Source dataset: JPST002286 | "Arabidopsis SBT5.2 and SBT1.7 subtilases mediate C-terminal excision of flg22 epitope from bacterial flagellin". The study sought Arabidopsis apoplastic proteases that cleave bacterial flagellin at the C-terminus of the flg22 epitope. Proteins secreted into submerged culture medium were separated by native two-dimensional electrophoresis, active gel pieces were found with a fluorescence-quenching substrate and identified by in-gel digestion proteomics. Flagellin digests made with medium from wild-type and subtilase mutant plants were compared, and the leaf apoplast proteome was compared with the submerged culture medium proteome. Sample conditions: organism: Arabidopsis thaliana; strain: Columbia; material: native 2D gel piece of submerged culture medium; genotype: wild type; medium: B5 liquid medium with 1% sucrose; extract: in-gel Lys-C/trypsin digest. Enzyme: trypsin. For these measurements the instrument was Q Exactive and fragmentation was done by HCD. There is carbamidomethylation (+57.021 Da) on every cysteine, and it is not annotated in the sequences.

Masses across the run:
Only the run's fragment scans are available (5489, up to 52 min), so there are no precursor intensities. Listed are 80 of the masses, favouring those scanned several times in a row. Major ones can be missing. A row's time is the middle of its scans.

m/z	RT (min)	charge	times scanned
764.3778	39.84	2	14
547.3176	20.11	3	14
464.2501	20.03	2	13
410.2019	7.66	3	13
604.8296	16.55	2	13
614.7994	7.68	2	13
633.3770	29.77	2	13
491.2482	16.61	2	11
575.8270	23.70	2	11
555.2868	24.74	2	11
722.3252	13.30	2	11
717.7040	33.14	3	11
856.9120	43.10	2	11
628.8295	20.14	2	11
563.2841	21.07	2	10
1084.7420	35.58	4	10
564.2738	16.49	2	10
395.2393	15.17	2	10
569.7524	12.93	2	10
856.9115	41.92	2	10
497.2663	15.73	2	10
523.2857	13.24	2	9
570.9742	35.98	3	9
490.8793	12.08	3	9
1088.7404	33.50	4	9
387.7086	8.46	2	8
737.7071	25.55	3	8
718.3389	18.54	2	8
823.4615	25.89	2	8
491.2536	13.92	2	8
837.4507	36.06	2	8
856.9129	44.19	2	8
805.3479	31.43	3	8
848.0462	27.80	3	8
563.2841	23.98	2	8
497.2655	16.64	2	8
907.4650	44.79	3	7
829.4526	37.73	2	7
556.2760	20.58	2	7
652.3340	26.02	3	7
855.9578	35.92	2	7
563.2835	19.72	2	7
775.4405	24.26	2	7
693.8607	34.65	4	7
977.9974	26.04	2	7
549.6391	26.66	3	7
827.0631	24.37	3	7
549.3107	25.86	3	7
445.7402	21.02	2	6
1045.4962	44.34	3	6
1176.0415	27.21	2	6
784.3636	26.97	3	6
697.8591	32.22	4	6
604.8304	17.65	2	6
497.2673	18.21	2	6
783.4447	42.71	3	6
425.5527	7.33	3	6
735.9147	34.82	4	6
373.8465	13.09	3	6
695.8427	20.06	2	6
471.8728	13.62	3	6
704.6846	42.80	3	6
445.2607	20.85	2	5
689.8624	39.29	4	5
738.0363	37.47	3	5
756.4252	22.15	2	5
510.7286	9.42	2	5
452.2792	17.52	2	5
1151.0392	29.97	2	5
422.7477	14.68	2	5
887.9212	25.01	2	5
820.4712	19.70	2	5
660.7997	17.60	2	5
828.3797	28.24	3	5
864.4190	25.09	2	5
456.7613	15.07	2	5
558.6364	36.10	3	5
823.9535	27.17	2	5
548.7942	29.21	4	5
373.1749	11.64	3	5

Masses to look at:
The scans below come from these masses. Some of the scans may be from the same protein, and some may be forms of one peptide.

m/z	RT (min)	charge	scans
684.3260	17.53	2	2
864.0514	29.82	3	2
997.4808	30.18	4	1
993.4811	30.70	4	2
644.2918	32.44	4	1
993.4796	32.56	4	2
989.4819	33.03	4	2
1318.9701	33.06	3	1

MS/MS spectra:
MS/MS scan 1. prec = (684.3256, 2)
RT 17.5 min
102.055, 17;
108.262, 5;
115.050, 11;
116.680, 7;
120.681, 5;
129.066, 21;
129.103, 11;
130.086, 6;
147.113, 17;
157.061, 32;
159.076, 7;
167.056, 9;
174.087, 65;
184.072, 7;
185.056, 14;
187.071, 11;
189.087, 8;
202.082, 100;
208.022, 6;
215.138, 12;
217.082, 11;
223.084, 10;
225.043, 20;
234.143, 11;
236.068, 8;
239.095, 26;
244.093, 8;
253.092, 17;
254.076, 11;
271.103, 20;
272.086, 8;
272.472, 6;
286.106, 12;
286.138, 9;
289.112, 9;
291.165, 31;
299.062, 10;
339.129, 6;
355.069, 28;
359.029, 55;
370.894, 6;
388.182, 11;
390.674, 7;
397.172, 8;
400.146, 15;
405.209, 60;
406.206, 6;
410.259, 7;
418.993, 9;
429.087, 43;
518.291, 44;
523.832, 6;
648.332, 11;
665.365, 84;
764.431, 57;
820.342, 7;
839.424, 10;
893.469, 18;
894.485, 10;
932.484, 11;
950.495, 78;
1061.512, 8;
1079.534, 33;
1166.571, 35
Peak annotations: {"147.113": "y(1)", "234.143": "y(2)", "291.165": "y(3)", "405.209": "y(4)", "518.291": "y(5)", "665.365": "y(6)", "764.431": "y(7)", "893.469": "y(8)", "950.495": "y(9)", "1079.534": "y(10)", "1166.571": "y(11)", "202.082": "b(2)", "289.112": "b(3)", "129.103": "y(1)-H2O", "130.086": "y(1)-NH3", "388.182": "y(4)-NH3", "648.332": "y(6)-NH3", "932.484": "y(9)-H2O", "1061.512": "y(10)-H2O", "184.072": "b(2)-H2O", "185.056": "b(2)-NH3", "271.103": "b(3)-H2O", "272.086": "b(3)-NH3", "400.146": "b(4)-H2O", "174.087": "a(2)", "159.076": "int EG-CO", "187.071": "int EG", "189.087": "int SE-CO", "217.082": "int SE", "286.138": "int GEV", "102.055": "imm(E)"}
Proposed sequence: NSSEGEVFLNGSK [99%]
Protein: Kunitz trypsin inhibitor 6 (KTI6, Q0WNE5, Arabidopsis thaliana)

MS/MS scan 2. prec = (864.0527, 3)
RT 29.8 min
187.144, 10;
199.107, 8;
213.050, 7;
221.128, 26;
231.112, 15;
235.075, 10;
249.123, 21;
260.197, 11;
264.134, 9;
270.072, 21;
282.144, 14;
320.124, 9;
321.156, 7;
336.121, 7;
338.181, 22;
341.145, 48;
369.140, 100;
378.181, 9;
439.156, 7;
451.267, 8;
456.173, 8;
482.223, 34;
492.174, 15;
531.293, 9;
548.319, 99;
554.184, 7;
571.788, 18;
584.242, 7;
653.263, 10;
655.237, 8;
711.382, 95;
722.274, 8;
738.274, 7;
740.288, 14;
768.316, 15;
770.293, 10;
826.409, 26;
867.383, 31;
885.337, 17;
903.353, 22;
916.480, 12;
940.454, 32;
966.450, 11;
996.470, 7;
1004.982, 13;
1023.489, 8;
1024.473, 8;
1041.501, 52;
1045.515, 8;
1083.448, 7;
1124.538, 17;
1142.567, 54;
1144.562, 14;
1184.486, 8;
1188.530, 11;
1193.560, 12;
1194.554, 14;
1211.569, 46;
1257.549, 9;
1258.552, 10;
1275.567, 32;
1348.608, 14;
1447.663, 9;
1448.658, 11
Peak annotations: {"338.181": "y(2)", "451.267": "y(3)", "548.319": "y(4)", "711.382": "y(5)", "826.409": "y(6)", "940.454": "y(7)", "1041.501": "y(8)", "1188.530": "y(9)", "1275.567": "y(10)", "249.123": "b(2)", "740.288": "b(7)", "903.353": "b(8)", "321.156": "y(2)-NH3", "531.293": "y(4)-NH3", "1023.489": "y(8)-H2O", "1024.473": "y(8)-NH3", "1124.538": "y(9)-CH4SO", "1211.569": "y(10)-CH4SO", "1257.549": "y(10)-H2O", "1258.552": "y(10)-NH3", "231.112": "b(2)-H2O", "378.181": "b(3)-H2O", "722.274": "b(7)-H2O", "885.337": "b(8)-H2O", "1083.448": "b(10)-H2O", "1184.486": "b(11)-H2O", "221.128": "a(2)", "199.107": "int PT", "235.075": "int SM[+15.9949]", "320.124": "int FGD", "336.121": "int GDY"}
Proposed sequence: FTFGDGDYPTTISM[+15.9949]TNDYPIYR [99%]
Protein: Kunitz trypsin inhibitor 6 (KTI6, Q0WNE5, Arabidopsis thaliana)

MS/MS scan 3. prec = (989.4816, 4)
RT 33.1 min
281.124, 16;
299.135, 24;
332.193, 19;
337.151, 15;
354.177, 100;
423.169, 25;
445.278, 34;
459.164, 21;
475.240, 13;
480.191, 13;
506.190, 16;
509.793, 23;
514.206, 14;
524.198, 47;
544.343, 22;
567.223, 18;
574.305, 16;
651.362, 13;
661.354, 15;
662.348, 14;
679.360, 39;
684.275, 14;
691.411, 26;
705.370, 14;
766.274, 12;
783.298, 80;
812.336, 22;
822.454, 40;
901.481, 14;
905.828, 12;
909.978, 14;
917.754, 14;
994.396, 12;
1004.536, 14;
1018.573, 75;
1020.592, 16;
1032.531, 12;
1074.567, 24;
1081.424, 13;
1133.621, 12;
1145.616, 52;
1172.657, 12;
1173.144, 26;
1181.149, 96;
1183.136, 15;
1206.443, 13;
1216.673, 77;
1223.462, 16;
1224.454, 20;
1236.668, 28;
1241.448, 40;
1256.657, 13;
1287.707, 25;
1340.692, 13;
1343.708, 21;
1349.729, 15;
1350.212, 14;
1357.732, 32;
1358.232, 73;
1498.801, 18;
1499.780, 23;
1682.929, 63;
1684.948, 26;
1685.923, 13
Peak annotations: {"332.193": "y(3)", "445.278": "y(4)", "544.343": "y(5)", "691.411": "y(6)", "822.454": "y(7)", "1018.573": "y(9)", "509.793": "y(9) 2+", "1216.673": "y(11)", "1287.707": "y(12)", "1682.929": "y(16)", "1181.149": "y(22) 2+", "1357.732": "y(25) 2+", "423.169": "b(3)", "480.191": "b(4)", "567.223": "b(5)", "783.298": "b(7)", "994.396": "b(9)", "1081.424": "b(10)", "1241.448": "b(11)", "901.481": "y(17)-H2O 2+", "1236.668": "y(23)-NH3 2+", "766.274": "b(7)-NH3", "281.124": "int PNS-H2O", "299.135": "int PNS", "354.177": "int PQQ", "459.164": "int PNSC", "475.240": "int PVMF", "514.206": "int CPQQ", "574.305": "int PVMFV", "679.360": "int PLMVTH", "684.275": "int PNSCPQ", "1358.232": "y(25) 2+ M+1"}
Proposed sequence: MQYGSTDPNSCPQQPLMVTHPNLAAPTPVMFVLANK [90%]
Protein: Kunitz trypsin inhibitor 6 (KTI6, Q0WNE5, Arabidopsis thaliana)

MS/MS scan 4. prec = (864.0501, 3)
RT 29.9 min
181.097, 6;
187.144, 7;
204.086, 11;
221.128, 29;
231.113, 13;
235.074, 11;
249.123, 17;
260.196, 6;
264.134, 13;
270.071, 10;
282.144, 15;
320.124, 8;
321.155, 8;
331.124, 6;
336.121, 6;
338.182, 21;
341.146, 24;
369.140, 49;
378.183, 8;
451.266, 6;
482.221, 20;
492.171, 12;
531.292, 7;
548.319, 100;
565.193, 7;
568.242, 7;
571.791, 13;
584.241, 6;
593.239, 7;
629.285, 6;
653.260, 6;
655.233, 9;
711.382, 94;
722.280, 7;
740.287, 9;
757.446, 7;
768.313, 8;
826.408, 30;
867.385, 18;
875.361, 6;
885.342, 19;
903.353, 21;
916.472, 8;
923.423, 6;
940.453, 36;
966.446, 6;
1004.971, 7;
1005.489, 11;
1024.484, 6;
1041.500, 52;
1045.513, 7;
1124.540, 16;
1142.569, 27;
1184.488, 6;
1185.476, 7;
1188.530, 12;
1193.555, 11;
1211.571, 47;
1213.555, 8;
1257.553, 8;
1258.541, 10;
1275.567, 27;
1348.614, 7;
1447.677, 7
The same precursor as scan 2 and at about the same time. Shared peaks include scan 2's y(3), y(4), y(5), y(6), y(7), y(8), y(9) and y(10).
Peak annotations: {"338.182": "y(2)", "451.266": "y(3)", "548.319": "y(4)", "711.382": "y(5)", "826.408": "y(6)", "940.453": "y(7)", "1041.500": "y(8)", "1188.530": "y(9)", "1275.567": "y(10)", "249.123": "b(2)", "568.242": "b(5)", "740.287": "b(7)", "903.353": "b(8)", "321.155": "y(2)-NH3", "531.292": "y(4)-NH3", "923.423": "y(7)-NH3", "1124.540": "y(9)-CH4SO", "1211.571": "y(10)-CH4SO", "1257.553": "y(10)-H2O", "1258.541": "y(10)-NH3", "629.285": "y(10)-H2O 2+", "231.113": "b(2)-H2O", "378.183": "b(3)-H2O", "722.280": "b(7)-H2O", "885.342": "b(8)-H2O", "1184.488": "b(11)-H2O", "221.128": "a(2)", "875.361": "a(8)", "235.074": "int SM[+15.9949]", "320.124": "int FGD", "331.124": "int TND", "336.121": "int GDY"}
Proposed sequence: FTFGDGDYPTTISM[+15.9949]TNDYPIYR [99%]
Protein: Kunitz trypsin inhibitor 6 (KTI6, Q0WNE5, Arabidopsis thaliana)

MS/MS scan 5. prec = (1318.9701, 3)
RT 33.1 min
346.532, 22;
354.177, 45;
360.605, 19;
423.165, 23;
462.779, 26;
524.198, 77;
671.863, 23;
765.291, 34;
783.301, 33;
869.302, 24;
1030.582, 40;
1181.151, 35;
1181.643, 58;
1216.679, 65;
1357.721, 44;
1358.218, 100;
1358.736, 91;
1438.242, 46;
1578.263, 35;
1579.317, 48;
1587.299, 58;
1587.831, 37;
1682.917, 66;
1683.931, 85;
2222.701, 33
The same neutral mass as scan 3, in a different charge state and at about the same time. Recurring here: that scan's b(3), b(7), y(11), y(16), y(22) 2+ and y(25) 2+.
Peak annotations: {"1216.679": "y(11)", "1358.736": "y(13)", "1682.917": "y(16)", "1181.151": "y(22) 2+", "1357.721": "y(25) 2+", "423.165": "b(3)", "783.301": "b(7)", "1578.263": "y(29)-NH3 2+", "765.291": "b(7)-H2O", "354.177": "int PQQ", "1181.643": "y(22) 2+ M+1", "1358.218": "y(25) 2+ M+1", "1683.931": "y(16) M+1"}
Proposed sequence: MQYGSTDPNSCPQQPLMVTHPNLAAPTPVMFVLANK [60%]
Protein: Kunitz trypsin inhibitor 6 (KTI6, Q0WNE5, Arabidopsis thaliana), if the peptide is right

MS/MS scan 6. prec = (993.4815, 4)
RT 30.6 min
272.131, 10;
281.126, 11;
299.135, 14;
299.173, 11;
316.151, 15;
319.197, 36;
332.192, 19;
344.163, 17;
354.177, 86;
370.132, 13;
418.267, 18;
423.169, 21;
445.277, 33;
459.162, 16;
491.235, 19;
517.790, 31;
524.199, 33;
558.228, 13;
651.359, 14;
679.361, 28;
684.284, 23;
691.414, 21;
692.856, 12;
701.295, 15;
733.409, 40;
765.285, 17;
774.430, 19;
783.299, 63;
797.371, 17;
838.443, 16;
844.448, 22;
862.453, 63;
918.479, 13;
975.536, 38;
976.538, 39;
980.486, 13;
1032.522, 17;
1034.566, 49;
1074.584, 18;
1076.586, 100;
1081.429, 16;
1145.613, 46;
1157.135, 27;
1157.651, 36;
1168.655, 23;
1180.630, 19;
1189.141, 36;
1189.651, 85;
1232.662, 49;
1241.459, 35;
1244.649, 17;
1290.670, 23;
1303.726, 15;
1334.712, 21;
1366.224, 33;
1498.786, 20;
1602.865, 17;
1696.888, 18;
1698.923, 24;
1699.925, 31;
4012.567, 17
Relative to scan 3, the neutral mass is about 16.00 Da heavier. Shared peaks include scan 3's b(3), b(7), b(10), b(11), y(3), y(4) and y(6). Shifted by that mass, divided by the ion's charge: that scan's y(7) to 838.443, y(9) to 1034.566, y(9) 2+ to 517.790, y(11) to 1232.662, y(12) to 1303.726.
Peak annotations: {"332.192": "y(3)", "445.277": "y(4)", "691.414": "y(6)", "838.443": "y(7)", "1034.566": "y(9)", "517.790": "y(9) 2+", "1232.662": "y(11)", "1303.726": "y(12)", "1698.923": "y(16)", "918.479": "y(17) 2+", "679.361": "y(19) 3+", "1189.141": "y(22) 2+", "423.169": "b(3)", "783.299": "b(7)", "1081.429": "b(10)", "1241.459": "b(11)", "1157.135": "y(22)-CH4SO 2+", "1180.630": "y(22)-NH3 2+", "1244.649": "y(23)-NH3 2+", "765.285": "b(7)-H2O", "281.126": "int PNS-H2O", "299.135": "int PNS", "299.173": "int NLA", "344.163": "int PVM[+15.9949]", "354.177": "int PQQ", "459.162": "int PNSC", "491.235": "int PVM[+15.9949]F", "1189.651": "y(22) 2+ M+1", "1699.925": "y(16) M+1"}
Proposed sequence: MQYGSTDPNSCPQQPLMVTHPNLAAPTPVM[+15.9949]FVLANK [90%]
Protein: Kunitz trypsin inhibitor 6 (KTI6, Q0WNE5, Arabidopsis thaliana)

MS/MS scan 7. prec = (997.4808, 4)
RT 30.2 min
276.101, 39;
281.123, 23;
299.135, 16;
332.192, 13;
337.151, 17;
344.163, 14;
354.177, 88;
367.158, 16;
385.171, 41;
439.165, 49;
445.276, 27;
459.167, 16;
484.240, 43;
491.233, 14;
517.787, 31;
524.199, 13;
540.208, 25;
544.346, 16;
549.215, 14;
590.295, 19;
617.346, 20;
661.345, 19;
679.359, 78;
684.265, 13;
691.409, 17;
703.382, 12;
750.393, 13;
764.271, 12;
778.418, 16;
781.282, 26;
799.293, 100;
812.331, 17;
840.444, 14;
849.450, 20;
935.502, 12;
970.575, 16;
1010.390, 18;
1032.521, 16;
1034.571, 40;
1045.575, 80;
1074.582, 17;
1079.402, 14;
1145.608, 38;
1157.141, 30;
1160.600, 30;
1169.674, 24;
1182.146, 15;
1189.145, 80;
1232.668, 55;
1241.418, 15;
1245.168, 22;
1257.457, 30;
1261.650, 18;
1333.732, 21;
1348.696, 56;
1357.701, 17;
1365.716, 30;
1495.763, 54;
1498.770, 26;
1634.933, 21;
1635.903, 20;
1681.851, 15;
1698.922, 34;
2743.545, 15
Against scan 6, the neutral mass is about 16.00 Da heavier. The peaks in common include that scan's y(3), y(4), y(6), y(9), y(9) 2+, y(11), y(16) and y(22) 2+. Shifted by that mass: scan 6's b(3) to 439.165, b(7) to 799.293, b(11) to 1257.457.
Peak annotations: {"332.192": "y(3)", "445.276": "y(4)", "544.346": "y(5)", "691.409": "y(6)", "1034.571": "y(9)", "517.787": "y(9) 2+", "1232.668": "y(11)", "1698.922": "y(16)", "1189.145": "y(22) 2+", "1365.716": "y(25) 2+", "276.101": "b(2)", "439.165": "b(3)", "684.265": "b(6)", "799.293": "b(7)", "1010.390": "b(9)", "1257.457": "b(11)", "970.575": "y(9)-CH4SO", "1357.701": "y(13)-NH3", "1634.933": "y(16)-CH4SO", "1157.141": "y(22)-CH4SO 2+", "1333.732": "y(25)-CH4SO 2+", "781.282": "b(7)-H2O", "1079.402": "b(10)-H2O", "281.123": "int PNS-H2O", "299.135": "int PNS", "344.163": "int PVM[+15.9949]", "354.177": "int PQQ", "459.167": "int PNSC", "491.233": "int PVM[+15.9949]F", "679.359": "int PLMVTH", "703.382": "int PVM[+15.9949]FVL"}
Proposed sequence: M[+15.9949]QYGSTDPNSCPQQPLMVTHPNLAAPTPVM[+15.9949]FVLANK [90%]
Protein: Kunitz trypsin inhibitor 6 (KTI6, Q0WNE5, Arabidopsis thaliana)

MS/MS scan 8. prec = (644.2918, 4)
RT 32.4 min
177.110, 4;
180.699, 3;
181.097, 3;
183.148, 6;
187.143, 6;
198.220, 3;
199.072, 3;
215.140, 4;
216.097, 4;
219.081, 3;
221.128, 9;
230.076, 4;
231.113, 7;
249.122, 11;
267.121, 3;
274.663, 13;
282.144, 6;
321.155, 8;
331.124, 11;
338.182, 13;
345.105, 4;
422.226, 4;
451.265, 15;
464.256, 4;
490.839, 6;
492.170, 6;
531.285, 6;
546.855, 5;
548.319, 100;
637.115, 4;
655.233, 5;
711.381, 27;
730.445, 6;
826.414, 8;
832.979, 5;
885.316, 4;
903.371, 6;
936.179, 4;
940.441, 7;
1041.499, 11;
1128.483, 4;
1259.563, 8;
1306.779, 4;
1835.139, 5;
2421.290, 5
Against scan 4, this peptide measures about 15.99 Da lighter. The peaks in common include scan 4's b(2), y(2), y(3), y(4), y(5), y(6) and y(8). Moved by the same mass: scan 4's y(10) to 1259.563.
Peak annotations: {"338.182": "y(2)", "451.265": "y(3)", "548.319": "y(4)", "274.663": "y(4) 2+", "711.381": "y(5)", "826.414": "y(6)", "1041.499": "y(8)", "1259.563": "y(10)", "249.122": "b(2)", "321.155": "y(2)-NH3", "231.113": "b(2)-H2O", "221.128": "a(2)", "187.143": "int TI-CO", "215.140": "int TI", "216.097": "int TN", "219.081": "int SM", "230.076": "int ND", "331.124": "int TND", "345.105": "int GDGD"}
Proposed sequence: FTFGDGDYPTTISMTNDYPIYR [90%]
Protein: Kunitz trypsin inhibitor 6 (KTI6, Q0WNE5, Arabidopsis thaliana)

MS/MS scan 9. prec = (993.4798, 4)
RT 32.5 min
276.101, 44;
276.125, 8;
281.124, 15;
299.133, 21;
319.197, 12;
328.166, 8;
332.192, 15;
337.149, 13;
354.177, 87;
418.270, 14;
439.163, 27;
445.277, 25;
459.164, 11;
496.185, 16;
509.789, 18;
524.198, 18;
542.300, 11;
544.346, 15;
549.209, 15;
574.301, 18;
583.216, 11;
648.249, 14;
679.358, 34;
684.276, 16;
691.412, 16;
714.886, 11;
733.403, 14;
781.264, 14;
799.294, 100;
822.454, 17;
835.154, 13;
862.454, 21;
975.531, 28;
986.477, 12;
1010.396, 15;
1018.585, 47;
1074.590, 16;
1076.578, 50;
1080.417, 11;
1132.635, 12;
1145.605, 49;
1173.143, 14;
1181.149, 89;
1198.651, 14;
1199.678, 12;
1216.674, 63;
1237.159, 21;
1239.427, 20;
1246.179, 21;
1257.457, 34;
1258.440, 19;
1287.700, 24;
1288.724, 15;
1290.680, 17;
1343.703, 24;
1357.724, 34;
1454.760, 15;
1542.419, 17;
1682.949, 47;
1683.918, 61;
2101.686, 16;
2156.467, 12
The same precursor as scan 6, but 2 min later. A modification may sit on another residue here, which would move the fragments between the two sites. Shared peaks include scan 6's y(3), y(4) and y(6).
Peak annotations: {"332.192": "y(3)", "445.277": "y(4)", "544.346": "y(5)", "691.412": "y(6)", "822.454": "y(7)", "1018.585": "y(9)", "509.789": "y(9) 2+", "1216.674": "y(11)", "1287.700": "y(12)", "1682.949": "y(16)", "1132.635": "y(21) 2+", "1181.149": "y(22) 2+", "1357.724": "y(25) 2+", "276.101": "b(2)", "439.163": "b(3)", "496.185": "b(4)", "583.216": "b(5)", "684.276": "b(6)", "799.294": "b(7)", "1010.396": "b(9)", "1257.457": "b(11)", "1198.651": "y(11)-H2O", "1239.427": "b(11)-H2O", "281.124": "int PNS-H2O", "299.133": "int PNS", "354.177": "int PQQ", "459.164": "int PNSC", "542.300": "int PLMVT", "679.358": "int PLMVTH"}
Proposed sequence: M[+15.9949]QYGSTDPNSCPQQPLMVTHPNLAAPTPVMFVLANK [99%]
Protein: Kunitz trypsin inhibitor 6 (KTI6, Q0WNE5, Arabidopsis thaliana)

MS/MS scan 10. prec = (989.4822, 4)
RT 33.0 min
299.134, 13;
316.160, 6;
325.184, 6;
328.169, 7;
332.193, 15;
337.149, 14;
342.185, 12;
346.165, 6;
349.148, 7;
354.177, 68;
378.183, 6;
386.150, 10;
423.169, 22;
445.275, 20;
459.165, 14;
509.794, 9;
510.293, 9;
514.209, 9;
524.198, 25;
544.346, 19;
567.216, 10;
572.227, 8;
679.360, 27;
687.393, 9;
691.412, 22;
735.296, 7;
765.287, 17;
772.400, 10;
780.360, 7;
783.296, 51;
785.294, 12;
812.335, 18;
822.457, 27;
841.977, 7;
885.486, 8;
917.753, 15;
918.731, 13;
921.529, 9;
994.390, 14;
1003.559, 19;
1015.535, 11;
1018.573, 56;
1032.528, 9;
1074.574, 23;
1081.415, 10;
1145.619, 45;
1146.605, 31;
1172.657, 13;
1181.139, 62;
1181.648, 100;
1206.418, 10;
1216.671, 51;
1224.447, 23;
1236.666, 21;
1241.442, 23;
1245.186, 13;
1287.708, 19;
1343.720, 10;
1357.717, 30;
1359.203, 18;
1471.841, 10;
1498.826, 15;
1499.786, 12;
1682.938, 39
The same precursor as scan 3 and at about the same time. Shared peaks include that scan's y(7), y(9), y(9) 2+, y(11), y(12), y(16), y(22) 2+ and y(25) 2+.
Peak annotations: {"332.193": "y(3)", "445.275": "y(4)", "544.346": "y(5)", "691.412": "y(6)", "822.457": "y(7)", "921.529": "y(8)", "1018.573": "y(9)", "509.794": "y(9) 2+", "1216.671": "y(11)", "1287.708": "y(12)", "1471.841": "y(14)", "1682.938": "y(16)", "841.977": "y(16) 2+", "1181.139": "y(22) 2+", "1245.186": "y(23) 2+", "1357.717": "y(25) 2+", "423.169": "b(3)", "567.216": "b(5)", "783.296": "b(7)", "994.390": "b(9)", "1081.415": "b(10)", "1241.442": "b(11)", "1236.666": "y(23)-NH3 2+", "765.287": "b(7)-H2O", "1224.447": "b(11)-NH3", "299.134": "int PNS", "325.184": "int PNL", "328.169": "int PVM", "342.185": "int PLM", "349.148": "int QYG", "354.177": "int PQQ", "378.183": "int VMF", "386.150": "int CPQ", "459.165": "int PNSC", "514.209": "int CPQQ", "679.360": "int PLMVTH", "687.393": "int PVMFVL", "510.293": "y(9) 2+ M+1", "1181.648": "y(22) 2+ M+1"}
Proposed sequence: MQYGSTDPNSCPQQPLMVTHPNLAAPTPVMFVLANK [99%]
Protein: Kunitz trypsin inhibitor 6 (KTI6, Q0WNE5, Arabidopsis thaliana)

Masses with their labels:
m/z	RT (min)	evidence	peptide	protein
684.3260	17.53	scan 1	NSSEGEVFLNGSK	KTI6
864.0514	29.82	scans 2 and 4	FTFGDGDYPTTISM[+15.9949]TNDYPIYR	KTI6
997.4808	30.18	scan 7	M[+15.9949]QYGSTDPNSCPQQPLMVTHPNLAAPTPVM[+15.9949]FVLANK	KTI6
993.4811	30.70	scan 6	MQYGSTDPNSCPQQPLMVTHPNLAAPTPVM[+15.9949]FVLANK	KTI6
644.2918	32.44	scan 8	FTFGDGDYPTTISMTNDYPIYR	KTI6
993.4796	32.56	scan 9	M[+15.9949]QYGSTDPNSCPQQPLMVTHPNLAAPTPVMFVLANK	KTI6
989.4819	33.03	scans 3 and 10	MQYGSTDPNSCPQQPLMVTHPNLAAPTPVMFVLANK	KTI6
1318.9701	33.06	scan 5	MQYGSTDPNSCPQQPLMVTHPNLAAPTPVMFVLANK (uncertain)	KTI6, if the peptide is right

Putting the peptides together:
- Scans 1, 2, 3, 4, 6, 7, 8, 9 and 10: 3 peptides of Kunitz trypsin inhibitor 6 (KTI6, Q0WNE5, Arabidopsis thaliana). These scans cover residues 60-95, 127-139 and 159-180 of its 203 residues. Scan 5 may belong here too.